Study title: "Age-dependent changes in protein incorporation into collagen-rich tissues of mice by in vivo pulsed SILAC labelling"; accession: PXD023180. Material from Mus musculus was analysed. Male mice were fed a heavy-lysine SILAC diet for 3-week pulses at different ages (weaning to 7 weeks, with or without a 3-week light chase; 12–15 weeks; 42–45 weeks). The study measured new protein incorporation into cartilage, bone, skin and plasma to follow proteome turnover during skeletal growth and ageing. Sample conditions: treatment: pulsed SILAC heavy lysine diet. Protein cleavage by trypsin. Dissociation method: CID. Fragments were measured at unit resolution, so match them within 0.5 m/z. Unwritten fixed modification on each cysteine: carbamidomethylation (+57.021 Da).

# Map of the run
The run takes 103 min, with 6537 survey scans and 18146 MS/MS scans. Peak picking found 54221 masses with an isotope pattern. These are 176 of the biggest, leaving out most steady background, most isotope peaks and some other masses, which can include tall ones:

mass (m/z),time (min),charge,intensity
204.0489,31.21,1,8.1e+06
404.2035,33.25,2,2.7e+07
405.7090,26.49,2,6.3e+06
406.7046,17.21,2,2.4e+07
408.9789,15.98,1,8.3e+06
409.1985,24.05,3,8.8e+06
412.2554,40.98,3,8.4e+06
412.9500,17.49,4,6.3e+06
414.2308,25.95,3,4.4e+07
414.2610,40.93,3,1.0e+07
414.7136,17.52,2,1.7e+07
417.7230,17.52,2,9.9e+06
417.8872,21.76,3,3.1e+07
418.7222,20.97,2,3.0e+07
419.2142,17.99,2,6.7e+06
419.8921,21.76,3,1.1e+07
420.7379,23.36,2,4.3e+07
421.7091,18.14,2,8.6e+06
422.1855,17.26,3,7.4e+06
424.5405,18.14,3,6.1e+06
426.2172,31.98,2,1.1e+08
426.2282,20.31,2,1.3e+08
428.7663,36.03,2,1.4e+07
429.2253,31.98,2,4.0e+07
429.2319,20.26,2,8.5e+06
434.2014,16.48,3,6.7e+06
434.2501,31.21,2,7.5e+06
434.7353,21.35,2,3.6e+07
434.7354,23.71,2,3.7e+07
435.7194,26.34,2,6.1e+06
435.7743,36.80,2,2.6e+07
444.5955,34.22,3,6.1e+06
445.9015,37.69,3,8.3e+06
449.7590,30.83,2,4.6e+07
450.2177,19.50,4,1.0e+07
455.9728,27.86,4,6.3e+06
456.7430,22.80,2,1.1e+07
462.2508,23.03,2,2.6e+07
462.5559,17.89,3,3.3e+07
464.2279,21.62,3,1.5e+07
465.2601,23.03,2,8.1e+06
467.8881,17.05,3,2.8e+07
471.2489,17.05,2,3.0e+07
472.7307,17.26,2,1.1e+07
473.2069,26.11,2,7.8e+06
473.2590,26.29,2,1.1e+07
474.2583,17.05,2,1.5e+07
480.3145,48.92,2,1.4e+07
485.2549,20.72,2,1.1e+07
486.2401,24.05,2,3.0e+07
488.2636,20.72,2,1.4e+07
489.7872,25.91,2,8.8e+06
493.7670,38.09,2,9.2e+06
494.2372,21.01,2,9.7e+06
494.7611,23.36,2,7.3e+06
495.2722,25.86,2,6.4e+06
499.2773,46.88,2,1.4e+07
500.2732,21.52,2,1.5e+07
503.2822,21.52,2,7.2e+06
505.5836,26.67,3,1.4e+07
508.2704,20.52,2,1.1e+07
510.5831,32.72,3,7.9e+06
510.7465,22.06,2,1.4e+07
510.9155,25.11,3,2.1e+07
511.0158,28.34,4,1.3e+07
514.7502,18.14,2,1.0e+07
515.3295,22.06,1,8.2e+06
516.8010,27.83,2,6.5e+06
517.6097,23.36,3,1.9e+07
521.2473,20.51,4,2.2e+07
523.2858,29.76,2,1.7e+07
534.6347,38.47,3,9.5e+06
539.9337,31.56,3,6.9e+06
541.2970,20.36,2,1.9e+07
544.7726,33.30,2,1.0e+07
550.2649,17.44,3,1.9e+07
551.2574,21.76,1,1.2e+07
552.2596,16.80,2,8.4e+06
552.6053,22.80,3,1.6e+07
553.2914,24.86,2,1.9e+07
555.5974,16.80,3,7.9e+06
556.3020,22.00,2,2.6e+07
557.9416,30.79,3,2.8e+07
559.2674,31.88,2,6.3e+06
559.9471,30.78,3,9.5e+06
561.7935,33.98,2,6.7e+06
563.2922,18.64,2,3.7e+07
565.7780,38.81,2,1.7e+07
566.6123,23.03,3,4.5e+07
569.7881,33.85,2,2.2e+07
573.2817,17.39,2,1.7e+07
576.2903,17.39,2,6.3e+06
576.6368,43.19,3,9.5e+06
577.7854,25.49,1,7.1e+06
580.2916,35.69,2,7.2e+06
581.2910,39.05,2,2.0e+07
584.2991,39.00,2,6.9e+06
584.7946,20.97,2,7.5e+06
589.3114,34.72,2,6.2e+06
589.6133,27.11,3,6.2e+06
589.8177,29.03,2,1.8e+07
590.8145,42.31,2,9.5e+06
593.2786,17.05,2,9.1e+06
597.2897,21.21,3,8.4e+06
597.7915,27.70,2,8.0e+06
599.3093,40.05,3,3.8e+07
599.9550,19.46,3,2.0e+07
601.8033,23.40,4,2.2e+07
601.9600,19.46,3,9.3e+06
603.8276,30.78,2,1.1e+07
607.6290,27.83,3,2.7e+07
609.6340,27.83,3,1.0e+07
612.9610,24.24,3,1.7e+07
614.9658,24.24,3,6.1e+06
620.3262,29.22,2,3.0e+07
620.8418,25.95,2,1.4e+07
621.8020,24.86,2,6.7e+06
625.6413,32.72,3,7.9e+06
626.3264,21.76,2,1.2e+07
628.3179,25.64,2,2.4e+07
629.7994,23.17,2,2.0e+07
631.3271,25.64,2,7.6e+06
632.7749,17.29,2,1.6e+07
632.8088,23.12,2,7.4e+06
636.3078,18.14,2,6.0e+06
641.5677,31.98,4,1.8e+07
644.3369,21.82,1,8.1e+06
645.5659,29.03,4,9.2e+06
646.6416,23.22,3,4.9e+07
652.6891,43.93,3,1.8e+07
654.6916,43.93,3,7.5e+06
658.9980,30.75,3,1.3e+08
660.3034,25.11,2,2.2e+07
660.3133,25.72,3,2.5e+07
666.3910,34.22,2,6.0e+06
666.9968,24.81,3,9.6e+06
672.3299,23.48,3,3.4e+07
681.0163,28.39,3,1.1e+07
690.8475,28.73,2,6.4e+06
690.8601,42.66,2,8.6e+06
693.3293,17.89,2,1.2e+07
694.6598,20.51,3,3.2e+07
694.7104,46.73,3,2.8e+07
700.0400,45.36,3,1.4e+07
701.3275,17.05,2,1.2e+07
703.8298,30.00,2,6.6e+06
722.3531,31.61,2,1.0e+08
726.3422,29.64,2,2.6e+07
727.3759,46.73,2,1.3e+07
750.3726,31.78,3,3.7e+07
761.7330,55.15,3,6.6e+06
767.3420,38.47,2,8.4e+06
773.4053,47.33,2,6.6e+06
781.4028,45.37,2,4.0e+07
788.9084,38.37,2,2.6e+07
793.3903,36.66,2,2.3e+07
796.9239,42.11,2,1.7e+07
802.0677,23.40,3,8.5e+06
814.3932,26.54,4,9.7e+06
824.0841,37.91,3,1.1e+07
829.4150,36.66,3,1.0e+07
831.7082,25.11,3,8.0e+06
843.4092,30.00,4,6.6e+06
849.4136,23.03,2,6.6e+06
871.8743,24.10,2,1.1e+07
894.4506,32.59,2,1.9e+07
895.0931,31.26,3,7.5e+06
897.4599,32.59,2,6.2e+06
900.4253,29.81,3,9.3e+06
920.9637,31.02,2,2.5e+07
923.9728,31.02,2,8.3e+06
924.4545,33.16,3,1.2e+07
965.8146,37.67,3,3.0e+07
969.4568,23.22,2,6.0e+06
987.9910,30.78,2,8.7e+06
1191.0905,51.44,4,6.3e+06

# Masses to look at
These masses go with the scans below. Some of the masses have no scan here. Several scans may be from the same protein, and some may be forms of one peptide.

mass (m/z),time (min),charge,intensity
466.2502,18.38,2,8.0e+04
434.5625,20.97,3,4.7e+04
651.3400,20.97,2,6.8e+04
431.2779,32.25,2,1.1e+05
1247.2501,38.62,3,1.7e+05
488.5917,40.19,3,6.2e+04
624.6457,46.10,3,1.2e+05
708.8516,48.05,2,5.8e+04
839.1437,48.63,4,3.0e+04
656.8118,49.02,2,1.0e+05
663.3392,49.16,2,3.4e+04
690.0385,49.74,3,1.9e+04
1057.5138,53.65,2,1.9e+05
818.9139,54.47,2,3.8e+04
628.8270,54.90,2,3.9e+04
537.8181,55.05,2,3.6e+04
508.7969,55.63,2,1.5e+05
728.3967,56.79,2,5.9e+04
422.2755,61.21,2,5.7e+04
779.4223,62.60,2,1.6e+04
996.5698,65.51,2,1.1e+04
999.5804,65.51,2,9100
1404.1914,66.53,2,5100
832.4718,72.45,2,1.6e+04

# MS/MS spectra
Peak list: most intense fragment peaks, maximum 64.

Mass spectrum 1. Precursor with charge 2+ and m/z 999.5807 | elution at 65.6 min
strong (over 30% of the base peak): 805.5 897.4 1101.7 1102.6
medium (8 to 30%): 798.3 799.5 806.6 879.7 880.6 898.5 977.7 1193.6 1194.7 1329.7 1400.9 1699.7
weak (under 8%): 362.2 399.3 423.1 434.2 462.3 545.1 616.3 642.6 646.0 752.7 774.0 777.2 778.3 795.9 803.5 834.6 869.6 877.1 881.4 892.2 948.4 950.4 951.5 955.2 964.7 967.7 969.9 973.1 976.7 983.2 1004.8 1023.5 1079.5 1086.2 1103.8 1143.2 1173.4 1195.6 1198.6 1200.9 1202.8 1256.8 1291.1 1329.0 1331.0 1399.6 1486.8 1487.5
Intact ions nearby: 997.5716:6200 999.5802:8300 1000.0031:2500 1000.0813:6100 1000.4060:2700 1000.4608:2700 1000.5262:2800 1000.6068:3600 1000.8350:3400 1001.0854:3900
Marked peaks: y3 = 399.3; y7 = 805.5; y10 = 1101.7; y14++ = 774.0; b8 = 798.3; b9 = 897.4; b12 = 1193.6; b15 = 1486.8; b5-H2O = 434.2; y7 iso1 = 806.6; b9 iso1 = 898.5; y10 iso1 = 1102.6; b12 iso1 = 1194.7
Interpretation: APPSVFAQVPQAPPVLVFK[Label:13C(6)]
Confidence: 99%
Protein: Aspartate aminotransferase, cytoplasmic (Got1, P05201)

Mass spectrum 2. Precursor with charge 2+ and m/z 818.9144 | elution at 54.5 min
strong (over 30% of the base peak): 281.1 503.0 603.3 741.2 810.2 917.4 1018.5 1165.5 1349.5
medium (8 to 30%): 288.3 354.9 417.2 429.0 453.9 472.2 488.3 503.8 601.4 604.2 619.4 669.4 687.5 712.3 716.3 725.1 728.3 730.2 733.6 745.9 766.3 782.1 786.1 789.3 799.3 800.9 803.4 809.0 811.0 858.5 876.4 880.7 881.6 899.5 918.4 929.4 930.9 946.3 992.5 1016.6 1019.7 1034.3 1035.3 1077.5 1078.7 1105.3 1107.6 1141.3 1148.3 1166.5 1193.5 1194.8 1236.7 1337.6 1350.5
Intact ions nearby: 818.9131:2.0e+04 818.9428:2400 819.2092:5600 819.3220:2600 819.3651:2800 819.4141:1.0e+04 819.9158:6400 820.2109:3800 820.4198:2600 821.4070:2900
Marked peaks: y2 = 288.3; y3 = 417.2; y4 = 488.3; y5 = 603.3; y6 = 716.3; y7 = 803.4; y8 = 917.4; y9 = 1018.5; y10 = 1165.5; y11 = 1236.7; y12 = 1337.6; y12++ = 669.4; b5 = 472.2; b13 = 1349.5; precursor-H2O++ = 810.2; y5 iso1 = 604.2; y8 iso1 = 918.4; y10 iso1 = 1166.5; b13 iso1 = 1350.5
Interpretation: AEVTAFTNSIDAELR
Confidence: 99%
Protein: Periplakin (Ppl, Q9R269)

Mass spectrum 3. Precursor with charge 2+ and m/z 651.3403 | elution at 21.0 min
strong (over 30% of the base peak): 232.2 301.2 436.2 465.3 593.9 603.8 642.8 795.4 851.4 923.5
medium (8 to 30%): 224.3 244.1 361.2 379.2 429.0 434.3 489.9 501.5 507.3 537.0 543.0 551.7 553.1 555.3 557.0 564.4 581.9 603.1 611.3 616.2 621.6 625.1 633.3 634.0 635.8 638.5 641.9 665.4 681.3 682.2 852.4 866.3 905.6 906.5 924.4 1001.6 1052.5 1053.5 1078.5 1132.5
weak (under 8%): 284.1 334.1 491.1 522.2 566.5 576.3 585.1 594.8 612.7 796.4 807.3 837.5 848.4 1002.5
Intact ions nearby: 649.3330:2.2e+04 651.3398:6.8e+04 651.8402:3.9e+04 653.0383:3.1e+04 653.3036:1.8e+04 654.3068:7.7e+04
Marked peaks: y4 = 465.3; y6 = 681.3; y7 = 795.4; y8 = 923.5; y9 = 1052.5; y10++ = 593.9; b3 = 379.2; b4 = 507.3; b7 = 837.5; b9 = 1078.5; y3-H2O = 334.1; y5-H2O = 576.3; b2-H2O = 232.2; b3-H2O = 361.2; b10-NH3 = 1132.5; y7 iso1 = 796.4; y8 iso1 = 924.4
Interpretation: DK[Label:13C(6)]EQNSELQAK[Label:13C(6)]
Confidence: 99%
Protein: Periplakin (Ppl, Q9R269)

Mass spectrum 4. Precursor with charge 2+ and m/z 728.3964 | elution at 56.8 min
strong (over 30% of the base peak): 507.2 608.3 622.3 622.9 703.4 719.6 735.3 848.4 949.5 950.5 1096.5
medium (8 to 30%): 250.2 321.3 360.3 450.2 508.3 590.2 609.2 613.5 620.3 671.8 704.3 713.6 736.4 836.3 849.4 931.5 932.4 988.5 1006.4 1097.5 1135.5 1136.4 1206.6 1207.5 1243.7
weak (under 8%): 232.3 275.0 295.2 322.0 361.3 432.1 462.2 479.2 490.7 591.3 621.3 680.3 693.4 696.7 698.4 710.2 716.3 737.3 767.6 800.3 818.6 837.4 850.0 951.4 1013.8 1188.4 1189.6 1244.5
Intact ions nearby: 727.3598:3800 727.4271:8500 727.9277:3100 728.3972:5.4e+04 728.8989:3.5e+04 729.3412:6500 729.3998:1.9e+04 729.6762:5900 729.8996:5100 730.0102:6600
Marked peaks: y2 = 250.2; y3 = 321.3; y4 = 450.2; y6 = 620.3; y7 = 735.3; y8 = 848.4; y9 = 949.5; y10 = 1096.5; y11 = 1243.7; y11++ = 622.3; y12++ = 671.8; b3 = 360.3; b5 = 608.3; b7 = 836.3; b9 = 1006.4; b10 = 1135.5; b11 = 1206.6; y11-H2O++ = 613.5; b5-H2O = 590.2; b6-H2O = 703.4; b9-H2O = 988.5; a4 = 479.2; a6 = 693.4; y5 or b4 = 507.2; b8-H2O or y9-H2O = 931.5; precursor-H2O++ = 719.6; b3 iso1 = 361.3; b5-H2O iso1 = 591.3; b5 iso1 = 609.2; y6 iso1 = 621.3; b6-H2O iso1 = 704.3; y7 iso1 = 736.4; b7 iso1 = 837.4; y8 iso1 = 849.4; y9 iso1 = 950.5; y10 iso1 = 1097.5; b10 iso1 = 1136.4; b11 iso1 = 1207.5; y11 iso1 = 1244.5
Interpretation: IVM[Oxidation]FTIDIGEAPK[Label:13C(6)]
Confidence: 99%
Protein: Transmembrane emp24 domain-containing protein 2 (Tmed2, Q9R0Q3)

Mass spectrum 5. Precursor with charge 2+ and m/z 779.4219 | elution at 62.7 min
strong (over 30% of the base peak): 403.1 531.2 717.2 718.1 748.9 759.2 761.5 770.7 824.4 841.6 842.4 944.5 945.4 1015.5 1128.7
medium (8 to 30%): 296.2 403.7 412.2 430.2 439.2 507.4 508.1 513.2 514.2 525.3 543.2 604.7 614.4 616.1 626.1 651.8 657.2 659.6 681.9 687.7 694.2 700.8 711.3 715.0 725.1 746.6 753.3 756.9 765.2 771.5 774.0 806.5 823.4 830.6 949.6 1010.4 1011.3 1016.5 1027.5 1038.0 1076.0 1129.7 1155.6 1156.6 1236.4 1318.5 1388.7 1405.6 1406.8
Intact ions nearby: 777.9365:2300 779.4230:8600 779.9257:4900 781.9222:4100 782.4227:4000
Marked peaks: y3 = 403.1; y4 = 531.2; y5 = 717.2; y6 = 830.6; y7 = 944.5; y8 = 1015.5; y9 = 1128.7; b5 = 430.2; b6 = 543.2; b7 = 614.4; b9 = 841.6; b10 = 1027.5; b11 = 1155.6; b12 = 1318.5; b13 = 1405.6; y4-H2O = 513.2; y4-NH3 = 514.2; b5-H2O = 412.2; b6-H2O = 525.3; b8-NH3 = 711.3; b9-H2O = 823.4; b10-NH3 = 1010.4; b13-NH3 = 1388.7; precursor-H2O++ = 770.7; y5 iso1 = 718.1; y7 iso1 = 945.4; y8 iso1 = 1016.5; y9 iso1 = 1129.7
Interpretation: AASSLLANLWQYSK[Label:13C(6)]
Confidence: 99%
Protein: Plakophilin-3 (Pkp3, Q9QY23)

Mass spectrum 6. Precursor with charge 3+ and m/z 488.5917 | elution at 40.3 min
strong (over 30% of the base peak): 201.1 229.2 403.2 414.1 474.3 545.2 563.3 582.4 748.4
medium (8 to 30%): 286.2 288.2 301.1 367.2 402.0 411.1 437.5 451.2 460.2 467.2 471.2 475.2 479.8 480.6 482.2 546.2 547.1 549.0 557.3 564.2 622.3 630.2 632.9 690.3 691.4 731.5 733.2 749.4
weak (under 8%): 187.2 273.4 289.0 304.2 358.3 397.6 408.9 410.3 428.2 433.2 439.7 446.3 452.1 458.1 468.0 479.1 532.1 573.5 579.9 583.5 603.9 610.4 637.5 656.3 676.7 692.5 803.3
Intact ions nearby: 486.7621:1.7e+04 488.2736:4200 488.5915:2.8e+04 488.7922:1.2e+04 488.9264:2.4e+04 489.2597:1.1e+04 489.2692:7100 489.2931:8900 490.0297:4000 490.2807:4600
Marked peaks: y2 = 288.2; y3 = 403.2; y4 = 474.3; y5 = 545.2; y7 = 731.5; y11++ = 582.4; b3 = 301.1; b7++ = 367.2; b9++ = 460.2; b9-H2O++ = 451.2; y4 iso1 = 475.2; y5 iso1 = 546.2
Interpretation: DGQPHVVSVAADLR
Confidence: 99%
Protein: Tenascin XB (Tnxb, A0A5F8MPH8)

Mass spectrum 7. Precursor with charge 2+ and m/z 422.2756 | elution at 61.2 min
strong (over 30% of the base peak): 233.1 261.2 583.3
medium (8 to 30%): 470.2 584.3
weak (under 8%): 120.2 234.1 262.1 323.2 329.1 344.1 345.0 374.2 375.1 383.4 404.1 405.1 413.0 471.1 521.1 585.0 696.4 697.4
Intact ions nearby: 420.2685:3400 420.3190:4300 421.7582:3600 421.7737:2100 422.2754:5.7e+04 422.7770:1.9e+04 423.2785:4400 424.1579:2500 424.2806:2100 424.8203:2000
Marked peaks: y3 = 323.2; y4 = 470.2; y5 = 583.3; y6 = 696.4; b2 = 261.2; b3 = 374.2; a2 = 233.1; y4 iso1 = 471.1; y5 iso1 = 584.3; y6 iso1 = 697.4
Interpretation: FLLFGLK[Label:13C(6)]
Confidence: 99%
Protein: Tenascin XB (Tnxb, A0A5F8MPH8)

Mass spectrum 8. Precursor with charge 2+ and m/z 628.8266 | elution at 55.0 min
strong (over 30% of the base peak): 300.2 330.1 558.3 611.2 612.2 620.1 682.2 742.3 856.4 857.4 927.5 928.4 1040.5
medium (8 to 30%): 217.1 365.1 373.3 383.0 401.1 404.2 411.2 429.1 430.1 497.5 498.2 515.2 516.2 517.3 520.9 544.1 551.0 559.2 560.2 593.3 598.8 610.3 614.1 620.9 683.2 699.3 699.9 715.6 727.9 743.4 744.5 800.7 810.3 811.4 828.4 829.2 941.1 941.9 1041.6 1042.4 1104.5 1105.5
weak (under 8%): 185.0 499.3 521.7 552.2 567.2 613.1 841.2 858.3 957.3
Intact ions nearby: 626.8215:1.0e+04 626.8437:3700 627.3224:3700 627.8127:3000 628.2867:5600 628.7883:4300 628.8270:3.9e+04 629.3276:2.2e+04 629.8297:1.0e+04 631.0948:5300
Marked peaks: y2 = 300.2; y3 = 429.1; y4 = 558.3; y6 = 742.3; y7 = 856.4; y8 = 927.5; y9 = 1040.5; y9++ = 520.9; b2 = 217.1; b3 = 330.1; b4 = 401.1; b5 = 515.2; b7 = 699.3; b8 = 828.4; b9 = 957.3; b10 = 1104.5; y3-H2O = 411.2; b5-NH3 = 498.2; b6-H2O = 610.3; b8-H2O = 810.3; b8-NH3 = 811.4; precursor-H2O++ = 620.1; y3 iso1 = 430.1; y4 iso1 = 559.2; b8 iso1 = 829.2; y8 iso1 = 928.4; y9 iso1 = 1041.6; b10 iso1 = 1105.5
Interpretation: TDIANLAEEFK[Label:13C(6)]
Confidence: 99%
Protein: Aconitate hydratase, mitochondrial (Aco2, Q99KI0)

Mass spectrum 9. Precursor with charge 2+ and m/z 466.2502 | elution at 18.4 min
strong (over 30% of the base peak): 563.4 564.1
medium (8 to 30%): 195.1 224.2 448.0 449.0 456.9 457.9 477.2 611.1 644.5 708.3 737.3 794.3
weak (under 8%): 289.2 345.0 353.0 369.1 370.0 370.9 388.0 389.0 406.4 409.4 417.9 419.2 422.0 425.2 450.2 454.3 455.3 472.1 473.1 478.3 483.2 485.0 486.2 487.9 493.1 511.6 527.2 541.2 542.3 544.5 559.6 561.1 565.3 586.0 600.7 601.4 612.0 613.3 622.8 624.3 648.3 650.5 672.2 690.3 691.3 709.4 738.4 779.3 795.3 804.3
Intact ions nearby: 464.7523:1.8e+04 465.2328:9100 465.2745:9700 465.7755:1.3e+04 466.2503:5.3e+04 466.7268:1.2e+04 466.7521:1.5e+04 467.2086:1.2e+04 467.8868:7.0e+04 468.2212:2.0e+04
Marked peaks: y2 = 224.2; y4 = 454.3; y7 = 737.3; y8 = 794.3; b2 = 195.1; b5 = 478.3; b7 = 708.3; b7-H2O = 690.3; b7 iso1 = 709.4; y7 iso1 = 738.4; y8 iso1 = 795.3
Interpretation: HGPVSTEAK[Label:13C(6)]
Confidence: 99%
Protein: Tenascin XB (Tnxb, A0A5F8MPH8)

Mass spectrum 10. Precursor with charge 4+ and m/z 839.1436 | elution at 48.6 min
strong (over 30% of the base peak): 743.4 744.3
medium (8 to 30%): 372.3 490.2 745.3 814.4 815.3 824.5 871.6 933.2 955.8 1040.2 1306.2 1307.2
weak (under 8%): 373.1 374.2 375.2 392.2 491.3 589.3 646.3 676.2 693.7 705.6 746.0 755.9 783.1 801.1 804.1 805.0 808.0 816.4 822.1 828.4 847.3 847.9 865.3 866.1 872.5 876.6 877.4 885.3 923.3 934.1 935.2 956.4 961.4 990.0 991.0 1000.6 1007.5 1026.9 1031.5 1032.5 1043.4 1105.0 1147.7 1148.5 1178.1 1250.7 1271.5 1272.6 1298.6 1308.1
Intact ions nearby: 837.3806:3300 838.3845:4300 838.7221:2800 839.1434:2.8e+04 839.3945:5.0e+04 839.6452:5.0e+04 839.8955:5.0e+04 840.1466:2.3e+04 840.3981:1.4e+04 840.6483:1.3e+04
Marked peaks: y3 = 375.2; y4 = 490.2; y5 = 589.3; y6 = 646.3; y7 = 743.4; y7++ = 372.3; y8 = 814.4; y10 = 1000.6; y11 = 1147.7; y24+++ = 824.5; b16++ = 876.6; b17++ = 933.2; b18++ = 990.0; b24++ = 1306.2; b27+++ = 955.8; y4 iso1 = 491.3; y7 iso1 = 744.3; y8 iso1 = 815.3; y11 iso1 = 1148.5
Interpretation: NHEEEMNALRGQVGGEINVEM[Oxidation]DAAPGVDLSR
Confidence: 99%
Protein: Keratin, type I cytoskeletal 17 (Krt17, Q9QWL7) (or a close relative)

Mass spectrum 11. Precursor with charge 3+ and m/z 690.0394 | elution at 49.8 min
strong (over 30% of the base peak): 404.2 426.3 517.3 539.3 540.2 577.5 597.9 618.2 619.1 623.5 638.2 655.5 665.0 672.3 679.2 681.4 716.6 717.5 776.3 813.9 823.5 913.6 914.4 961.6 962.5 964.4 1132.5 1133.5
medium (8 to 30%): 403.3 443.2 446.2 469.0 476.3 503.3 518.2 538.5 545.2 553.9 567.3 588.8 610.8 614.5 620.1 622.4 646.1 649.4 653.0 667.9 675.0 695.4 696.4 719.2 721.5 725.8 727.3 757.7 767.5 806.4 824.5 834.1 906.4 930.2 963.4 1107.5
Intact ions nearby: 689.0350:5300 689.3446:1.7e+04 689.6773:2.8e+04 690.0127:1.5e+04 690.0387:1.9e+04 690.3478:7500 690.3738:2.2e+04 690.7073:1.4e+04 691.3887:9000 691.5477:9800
Marked peaks: y4 = 426.3; y5 = 539.3; y6 = 638.2; y7 = 695.4; y8 = 823.5; y9++ = 469.0; y14++ = 721.5; y16++ = 813.9; y18++ = 913.6; b4 = 443.2; b9 = 964.4; b11 = 1132.5; b12++ = 623.5; b18++ = 930.2; y8-NH3 = 806.4; b12-H2O++ = 614.5; y8 iso1 = 824.5
Interpretation: LEAELAAHEPAIQGVLDTGK[Label:13C(6)]
Confidence: 99%
Protein: Spectrin alpha chain, non-erythrocytic 1 (Sptan1, P16546)

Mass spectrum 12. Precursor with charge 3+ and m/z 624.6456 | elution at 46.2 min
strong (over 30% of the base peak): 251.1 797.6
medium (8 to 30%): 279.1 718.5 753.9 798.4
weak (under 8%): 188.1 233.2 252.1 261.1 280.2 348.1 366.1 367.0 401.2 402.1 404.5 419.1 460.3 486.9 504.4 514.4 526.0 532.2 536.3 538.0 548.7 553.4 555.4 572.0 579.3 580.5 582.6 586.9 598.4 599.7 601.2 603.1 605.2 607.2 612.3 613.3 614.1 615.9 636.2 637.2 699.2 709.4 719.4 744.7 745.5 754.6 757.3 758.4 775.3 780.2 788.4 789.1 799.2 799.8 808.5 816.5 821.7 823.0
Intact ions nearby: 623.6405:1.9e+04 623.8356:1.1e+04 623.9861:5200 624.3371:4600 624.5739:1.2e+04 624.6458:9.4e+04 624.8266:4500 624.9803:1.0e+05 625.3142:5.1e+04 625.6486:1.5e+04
Marked peaks: y3 = 401.2; y4 = 514.4; y6 = 758.4; y8++ = 486.9; y9++ = 555.4; y11++ = 718.5; y12++ = 753.9; y13++ = 797.6; b2 = 279.1; b3 = 366.1; y5-NH3 = 612.3; b3-H2O = 348.1; a2 = 251.1; b3 iso1 = 367.0
Interpretation: DYSAYYHTIEDLK[Label:13C(6)]NK[Label:13C(6)]
Confidence: 99%
Protein: Keratin, type I cytoskeletal 17 (Krt17, Q9QWL7) (or a close relative)

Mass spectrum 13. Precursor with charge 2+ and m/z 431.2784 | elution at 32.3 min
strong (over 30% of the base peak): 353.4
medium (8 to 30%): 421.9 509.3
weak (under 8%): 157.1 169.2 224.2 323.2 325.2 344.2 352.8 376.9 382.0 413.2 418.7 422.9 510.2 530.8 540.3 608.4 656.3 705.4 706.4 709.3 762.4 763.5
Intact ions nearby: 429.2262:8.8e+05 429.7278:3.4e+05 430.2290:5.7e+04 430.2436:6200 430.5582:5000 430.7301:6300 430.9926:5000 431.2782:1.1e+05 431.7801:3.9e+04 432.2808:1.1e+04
Marked peaks: y3 = 323.2; y5 = 509.3; y6 = 608.4; y7 = 705.4; y8 = 762.4; y8++ = 382.0; b2 = 157.1; y7++ or b4 = 353.4; y5 iso1 = 510.2; y7 iso1 = 706.4
Interpretation: VGPVSVVAK[Label:13C(6)]
Confidence: 99%
Protein: Tenascin XB (Tnxb, A0A5F8MPH8)

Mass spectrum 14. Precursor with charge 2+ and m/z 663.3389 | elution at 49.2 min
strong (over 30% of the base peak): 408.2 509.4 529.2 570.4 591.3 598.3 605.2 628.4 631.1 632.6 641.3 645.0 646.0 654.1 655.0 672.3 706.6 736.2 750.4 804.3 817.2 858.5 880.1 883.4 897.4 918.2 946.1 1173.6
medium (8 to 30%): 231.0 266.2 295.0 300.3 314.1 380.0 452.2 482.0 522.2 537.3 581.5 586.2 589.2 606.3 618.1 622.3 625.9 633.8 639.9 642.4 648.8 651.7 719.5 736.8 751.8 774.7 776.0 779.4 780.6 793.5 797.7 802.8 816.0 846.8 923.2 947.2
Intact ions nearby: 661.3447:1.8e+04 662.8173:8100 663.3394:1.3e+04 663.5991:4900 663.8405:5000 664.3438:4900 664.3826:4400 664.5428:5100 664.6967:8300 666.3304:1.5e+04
Marked peaks: y2 = 266.2; y3 = 380.0; y4 = 509.4; y5 = 622.3; y6 = 750.4; y7 = 897.4; y9++ = 570.4; b3 = 300.3; b7 = 817.2; b10 = 1173.6; precursor-H2O++ = 654.1
Interpretation: ADLEM[Oxidation]QIENLK[Label:13C(6)]
Confidence: 99%
Protein: Keratin, type I cytoskeletal 17 (Krt17, Q9QWL7) (or a close relative)

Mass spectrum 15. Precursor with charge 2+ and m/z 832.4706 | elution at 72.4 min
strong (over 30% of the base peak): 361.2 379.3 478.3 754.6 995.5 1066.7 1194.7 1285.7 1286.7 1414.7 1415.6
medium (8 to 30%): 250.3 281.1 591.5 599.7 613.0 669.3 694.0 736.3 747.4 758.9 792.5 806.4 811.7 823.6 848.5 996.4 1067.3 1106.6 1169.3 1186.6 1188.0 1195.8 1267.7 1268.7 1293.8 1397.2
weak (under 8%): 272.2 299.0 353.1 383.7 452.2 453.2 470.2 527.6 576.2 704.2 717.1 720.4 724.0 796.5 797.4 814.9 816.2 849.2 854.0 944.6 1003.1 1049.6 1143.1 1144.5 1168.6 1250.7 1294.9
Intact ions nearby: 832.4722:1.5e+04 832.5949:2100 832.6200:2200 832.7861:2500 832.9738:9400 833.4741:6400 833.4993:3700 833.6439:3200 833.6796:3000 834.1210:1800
Marked peaks: y2 = 250.3; y3 = 379.3; y4 = 478.3; y5 = 591.5; y6 = 720.4; y7 = 848.5; y8 = 995.5; y9 = 1066.7; y10 = 1194.7; y11 = 1293.8; y13++ = 747.4; b3 = 272.2; b5 = 470.2; b7 = 669.3; b9 = 944.6; b11 = 1186.6; b12 = 1285.7; b13 = 1414.7; y3-H2O = 361.2; y9-NH3 = 1049.6; b4-H2O = 353.1; b5-H2O = 452.2; b11-H2O = 1168.6; b12-H2O = 1267.7; precursor-H2O++ = 823.6; y8 iso1 = 996.4; y10 iso1 = 1195.8; b12 iso1 = 1286.7; y11 iso1 = 1294.9; b13 iso1 = 1415.6
Interpretation: GLTVVQAFQELVEPK[Label:13C(6)]
Confidence: 99%
Protein: Farnesyl pyrophosphate synthase (Fdps, Q920E5)

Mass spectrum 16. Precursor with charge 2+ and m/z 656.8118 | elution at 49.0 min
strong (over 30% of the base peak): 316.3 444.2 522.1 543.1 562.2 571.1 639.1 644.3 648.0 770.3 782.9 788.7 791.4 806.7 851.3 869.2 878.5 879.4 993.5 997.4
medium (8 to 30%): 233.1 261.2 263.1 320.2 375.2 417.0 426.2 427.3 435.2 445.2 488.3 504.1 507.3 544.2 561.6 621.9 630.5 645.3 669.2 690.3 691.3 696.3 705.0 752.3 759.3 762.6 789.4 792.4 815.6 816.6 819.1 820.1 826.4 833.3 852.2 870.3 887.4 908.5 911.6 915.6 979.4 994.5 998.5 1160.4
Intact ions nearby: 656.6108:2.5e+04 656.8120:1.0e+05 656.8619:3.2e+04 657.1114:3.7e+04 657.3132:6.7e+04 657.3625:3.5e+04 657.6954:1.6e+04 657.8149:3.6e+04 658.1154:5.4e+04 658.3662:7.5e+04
Marked peaks: y2 = 316.3; y3 = 444.2; y4 = 543.1; y5 = 644.3; y6 = 791.4; y7 = 878.5; y8 = 993.5; y9++ = 571.1; b3 = 320.2; b4 = 435.2; b5 = 522.1; b6 = 669.2; b7 = 770.3; b8 = 869.2; b9 = 997.4; b10 = 1160.4; y3-H2O = 426.2; b4-H2O = 417.0; b5-H2O = 504.1; b7-H2O = 752.3; b8-H2O = 851.3; b9-H2O = 979.4; precursor-H2O++ = 648.0; y3 iso1 = 445.2; y4 iso1 = 544.2; y5 iso1 = 645.3; y6 iso1 = 792.4; b8-H2O iso1 = 852.2; b8 iso1 = 870.3; y7 iso1 = 879.4; y8 iso1 = 994.5; b9 iso1 = 998.5
Interpretation: GDFDSFTVQYK[Label:13C(6)]
Confidence: 99%
Protein: Tenascin XB (Tnxb, A0A5F8MPH8)

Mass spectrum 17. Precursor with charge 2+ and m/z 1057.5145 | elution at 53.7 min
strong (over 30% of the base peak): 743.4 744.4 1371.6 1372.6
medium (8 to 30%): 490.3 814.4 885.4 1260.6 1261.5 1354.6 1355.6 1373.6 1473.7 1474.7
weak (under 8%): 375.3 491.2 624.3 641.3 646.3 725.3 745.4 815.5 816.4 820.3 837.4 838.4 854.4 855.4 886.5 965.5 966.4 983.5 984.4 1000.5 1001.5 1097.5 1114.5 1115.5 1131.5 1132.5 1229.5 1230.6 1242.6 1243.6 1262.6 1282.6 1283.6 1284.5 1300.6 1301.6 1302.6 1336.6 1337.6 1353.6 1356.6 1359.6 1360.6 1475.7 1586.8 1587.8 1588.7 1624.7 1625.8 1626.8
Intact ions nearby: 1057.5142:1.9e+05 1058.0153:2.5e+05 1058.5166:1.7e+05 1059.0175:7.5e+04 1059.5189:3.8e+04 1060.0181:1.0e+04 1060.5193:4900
Relative to scan 10, the neutral mass is about 1239.53 Da lighter. Shared peaks include scan 10's y3, y4, y6, y7, y8 and y10.
Marked peaks: y3 = 375.3; y4 = 490.3; y6 = 646.3; y7 = 743.4; y8 = 814.4; y9 = 885.4; y10 = 1000.5; y11 = 1131.5; y12 = 1260.6; y13 = 1359.6; y14 = 1473.7; y15 = 1586.8; b7 = 641.3; b9 = 854.4; b12 = 1229.5; b13 = 1300.6; b14 = 1371.6; b17 = 1624.7; b7-NH3 = 624.3; b9-NH3 = 837.4; b10-H2O = 965.5; b11-NH3 = 1097.5; b13-H2O = 1282.6; b13-NH3 = 1283.6; b14-H2O = 1353.6; b14-NH3 = 1354.6; y4 iso1 = 491.2; y7 iso1 = 744.4; y8 iso1 = 815.5; b9-NH3 iso1 = 838.4; b9 iso1 = 855.4; y9 iso1 = 886.5; y10 iso1 = 1001.5; y11 iso1 = 1132.5; b12 iso1 = 1230.6; y12 iso1 = 1261.5; b13-NH3 iso1 = 1284.5; b13 iso1 = 1301.6; b14-NH3 iso1 = 1355.6; y13 iso1 = 1360.6; b14 iso1 = 1372.6; y14 iso1 = 1474.7; b17 iso1 = 1625.8
Interpretation: GQVGGEINVEMDAAPGVDLSR
Confidence: 99%
Protein: Keratin, type I cytoskeletal 17 (Krt17, Q9QWL7) (or a close relative)

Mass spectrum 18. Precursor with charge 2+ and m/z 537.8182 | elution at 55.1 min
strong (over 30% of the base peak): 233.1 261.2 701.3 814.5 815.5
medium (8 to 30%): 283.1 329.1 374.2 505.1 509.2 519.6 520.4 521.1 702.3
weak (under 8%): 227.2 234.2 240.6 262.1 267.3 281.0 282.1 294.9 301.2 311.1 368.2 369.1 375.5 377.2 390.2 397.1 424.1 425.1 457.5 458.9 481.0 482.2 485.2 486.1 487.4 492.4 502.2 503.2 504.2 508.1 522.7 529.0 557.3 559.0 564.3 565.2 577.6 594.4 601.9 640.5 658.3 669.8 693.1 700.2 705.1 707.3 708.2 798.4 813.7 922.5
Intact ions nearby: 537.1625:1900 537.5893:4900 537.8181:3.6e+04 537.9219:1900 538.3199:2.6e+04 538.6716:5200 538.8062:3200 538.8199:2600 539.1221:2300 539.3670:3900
Marked peaks: y3 = 267.3; y4 = 368.2; y7 = 701.3; y8 = 814.5; b2 = 261.2; b3 = 374.2; b5 = 594.4; b6 = 707.3; b9 = 922.5; a2 = 233.1; a4 = 509.2; y4 iso1 = 369.1; y7 iso1 = 702.3; y8 iso1 = 815.5
Interpretation: FLLYGLTGGK[Label:13C(6)]
Confidence: 99%
Protein: Tenascin XB (Tnxb, A0A5F8MPH8)

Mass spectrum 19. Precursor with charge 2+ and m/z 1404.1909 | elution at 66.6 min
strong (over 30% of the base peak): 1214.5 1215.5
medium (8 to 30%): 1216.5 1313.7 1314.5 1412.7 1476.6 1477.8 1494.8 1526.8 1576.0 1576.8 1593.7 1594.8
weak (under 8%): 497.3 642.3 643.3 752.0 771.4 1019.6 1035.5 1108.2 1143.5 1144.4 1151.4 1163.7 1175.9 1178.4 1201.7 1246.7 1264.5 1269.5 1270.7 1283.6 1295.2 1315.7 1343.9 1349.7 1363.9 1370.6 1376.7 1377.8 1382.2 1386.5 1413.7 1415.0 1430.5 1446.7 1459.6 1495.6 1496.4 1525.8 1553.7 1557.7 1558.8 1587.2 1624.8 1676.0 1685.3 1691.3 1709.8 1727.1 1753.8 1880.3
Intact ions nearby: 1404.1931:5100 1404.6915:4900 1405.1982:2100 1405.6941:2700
Marked peaks: y6 = 642.3; y7 = 771.4; y12 = 1214.5; y13 = 1313.7; y14 = 1412.7; y15 = 1525.8; y16 = 1624.8; y25++ = 1295.2; b14 = 1494.8; b15 = 1593.7; b12-H2O = 1264.5; b13-H2O = 1377.8; b14-H2O = 1476.6; b14-NH3 = 1477.8; b15-NH3 = 1576.8; y6 iso1 = 643.3; y12 iso1 = 1215.5; y14 iso1 = 1413.7; b14 iso1 = 1495.6; b15 iso1 = 1594.8
Interpretation: AFSIDDTGTFQVIVVPSGSDEGPALER
Confidence: 90%
Protein: Collagen alpha-6(VI) chain (Col6a6, Q8C6K9)

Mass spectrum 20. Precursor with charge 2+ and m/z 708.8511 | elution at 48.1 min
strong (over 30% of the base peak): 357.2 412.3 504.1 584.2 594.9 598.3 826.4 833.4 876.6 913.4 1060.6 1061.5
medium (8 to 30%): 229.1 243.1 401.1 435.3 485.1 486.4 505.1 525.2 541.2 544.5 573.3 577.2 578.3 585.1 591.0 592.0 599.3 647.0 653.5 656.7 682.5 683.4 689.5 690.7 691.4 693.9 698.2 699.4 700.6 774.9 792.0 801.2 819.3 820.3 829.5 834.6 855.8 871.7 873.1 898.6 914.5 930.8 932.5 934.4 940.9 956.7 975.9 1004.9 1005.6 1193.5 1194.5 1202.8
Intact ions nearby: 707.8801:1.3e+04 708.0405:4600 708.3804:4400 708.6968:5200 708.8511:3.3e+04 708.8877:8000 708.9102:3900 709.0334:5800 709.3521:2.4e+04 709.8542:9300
Marked peaks: y4 = 412.3; y5 = 541.2; y6 = 598.3; y8 = 826.4; y9 = 913.4; y10 = 1060.6; y11++ = 594.9; b2 = 229.1; b3 = 357.2; b4 = 504.1; b7 = 819.3; b8 = 876.6; b9 = 1005.6; b11 = 1193.5; b5-H2O = 573.3; b4 iso1 = 505.1; y6 iso1 = 599.3; b7 iso1 = 820.3; y9 iso1 = 914.5; y10 iso1 = 1061.5; b11 iso1 = 1194.5
Interpretation: DLQFSDIGETSAK[Label:13C(6)]
Confidence: 99%
Protein: Tenascin XB (Tnxb, A0A5F8MPH8)

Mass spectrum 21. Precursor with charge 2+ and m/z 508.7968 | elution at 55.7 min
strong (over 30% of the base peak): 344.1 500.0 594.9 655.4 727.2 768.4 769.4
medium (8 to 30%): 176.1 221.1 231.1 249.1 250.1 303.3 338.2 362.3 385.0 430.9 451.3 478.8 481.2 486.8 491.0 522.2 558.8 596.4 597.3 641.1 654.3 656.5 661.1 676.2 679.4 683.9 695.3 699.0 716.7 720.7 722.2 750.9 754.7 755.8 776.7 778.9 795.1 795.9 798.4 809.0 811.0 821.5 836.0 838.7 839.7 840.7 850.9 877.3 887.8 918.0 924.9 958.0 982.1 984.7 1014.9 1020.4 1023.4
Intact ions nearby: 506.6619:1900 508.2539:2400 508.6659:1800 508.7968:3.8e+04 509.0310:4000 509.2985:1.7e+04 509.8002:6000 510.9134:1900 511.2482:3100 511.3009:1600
Marked peaks: y3 = 338.2; y4 = 451.3; y6 = 655.4; y7 = 768.4; y7++ = 385.0; b2 = 249.1; b3 = 362.3; b6 = 679.4; b2-H2O = 231.1; b3-H2O = 344.1; a2 = 221.1; precursor-H2O++ = 500.0; y6 iso1 = 656.5; y7 iso1 = 769.4
Interpretation: FTLFGIANK[Label:13C(6)]
Confidence: 98%
Protein: Tenascin XB (Tnxb, A0A5F8MPH8)

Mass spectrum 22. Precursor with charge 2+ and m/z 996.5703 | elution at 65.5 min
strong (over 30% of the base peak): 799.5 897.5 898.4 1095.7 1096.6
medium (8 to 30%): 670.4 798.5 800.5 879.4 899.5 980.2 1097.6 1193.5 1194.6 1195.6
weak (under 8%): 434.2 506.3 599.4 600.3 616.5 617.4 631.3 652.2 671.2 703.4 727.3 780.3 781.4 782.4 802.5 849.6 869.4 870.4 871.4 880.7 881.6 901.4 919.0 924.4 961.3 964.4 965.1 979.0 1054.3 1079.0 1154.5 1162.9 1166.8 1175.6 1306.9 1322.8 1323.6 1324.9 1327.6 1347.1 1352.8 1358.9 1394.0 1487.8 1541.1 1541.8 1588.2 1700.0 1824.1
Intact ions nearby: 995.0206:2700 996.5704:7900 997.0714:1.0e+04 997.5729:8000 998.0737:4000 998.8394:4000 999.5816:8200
Compared with scan 1, the neutral mass is about 6.02 Da lighter. The peaks in common include scan 1's b8, b9 and b12. Moved by the same mass: scan 1's y7 to 799.5, y10 to 1095.7.
Marked peaks: y4 = 506.3; y7 = 799.5; y10 = 1095.7; y11 = 1194.6; y12 = 1322.8; y13 = 1394.0; y17 = 1824.1; b6 = 599.4; b7 = 670.4; b8 = 798.5; b9 = 897.5; b12 = 1193.5; b5-H2O = 434.2; b8-H2O = 780.3; b8-NH3 = 781.4; b9-H2O = 879.4; b12-H2O = 1175.6; y7 iso1 = 800.5; b9 iso1 = 898.4; y10 iso1 = 1096.6; y11 iso1 = 1195.6
Interpretation: APPSVFAQVPQAPPVLVFK
Confidence: 99%
Protein: Aspartate aminotransferase, cytoplasmic (Got1, P05201)

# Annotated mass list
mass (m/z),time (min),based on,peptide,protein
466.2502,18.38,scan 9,HGPVSTEAK[Label:13C(6)],Tnxb
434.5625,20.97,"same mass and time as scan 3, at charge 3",DK[Label:13C(6)]EQNSELQAK[Label:13C(6)],Ppl
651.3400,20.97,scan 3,DK[Label:13C(6)]EQNSELQAK[Label:13C(6)],Ppl
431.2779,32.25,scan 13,VGPVSVVAK[Label:13C(6)],Tnxb
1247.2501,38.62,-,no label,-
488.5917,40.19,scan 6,DGQPHVVSVAADLR,Tnxb
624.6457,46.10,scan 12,DYSAYYHTIEDLK[Label:13C(6)]NK[Label:13C(6)],Krt17 (or a close relative)
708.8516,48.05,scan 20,DLQFSDIGETSAK[Label:13C(6)],Tnxb
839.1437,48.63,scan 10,NHEEEMNALRGQVGGEINVEM[Oxidation]DAAPGVDLSR,Krt17 (or a close relative)
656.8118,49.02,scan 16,GDFDSFTVQYK[Label:13C(6)],Tnxb
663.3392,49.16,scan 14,ADLEM[Oxidation]QIENLK[Label:13C(6)],Krt17 (or a close relative)
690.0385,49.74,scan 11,LEAELAAHEPAIQGVLDTGK[Label:13C(6)],Sptan1
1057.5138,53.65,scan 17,GQVGGEINVEMDAAPGVDLSR,Krt17 (or a close relative)
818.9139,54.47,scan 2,AEVTAFTNSIDAELR,Ppl
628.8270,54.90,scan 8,TDIANLAEEFK[Label:13C(6)],Aco2
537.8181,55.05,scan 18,FLLYGLTGGK[Label:13C(6)],Tnxb
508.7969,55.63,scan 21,FTLFGIANK[Label:13C(6)],Tnxb
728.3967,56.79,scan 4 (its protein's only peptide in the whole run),IVM[Oxidation]FTIDIGEAPK[Label:13C(6)],Tmed2 (rests on one peptide)
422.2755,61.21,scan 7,FLLFGLK[Label:13C(6)],Tnxb
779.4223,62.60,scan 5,AASSLLANLWQYSK[Label:13C(6)],Pkp3
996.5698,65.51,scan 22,APPSVFAQVPQAPPVLVFK,Got1
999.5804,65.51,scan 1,APPSVFAQVPQAPPVLVFK[Label:13C(6)],Got1
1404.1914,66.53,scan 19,AFSIDDTGTFQVIVVPSGSDEGPALER,Col6a6
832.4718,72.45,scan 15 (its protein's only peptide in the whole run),GLTVVQAFQELVEPK[Label:13C(6)],Fdps (rests on one peptide)

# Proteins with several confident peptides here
- Scans 2 and 3: 2 peptides of Periplakin (Ppl, Q9R269). These scans cover residues 185-195 and 1365-1379 of its 1755 residues.
- Scans 6, 7, 9, 13, 16, 18, 20 and 21: 8 peptides of Tenascin XB (Tnxb, A0A5F8MPH8). These scans cover residues 1453-1461, 1561-1569, 1728-1738, 1938-1951, 3444-3450, 3455-3463, 3631-3640 and 3873-3885 of its 4356 residues.
- Scans 10, 12, 14 and 17: 4 peptides of Keratin, type I cytoskeletal 17 (Krt17, Q9QWL7). These scans cover residues 130-144, 202-212 and 221-251 of its 433 residues.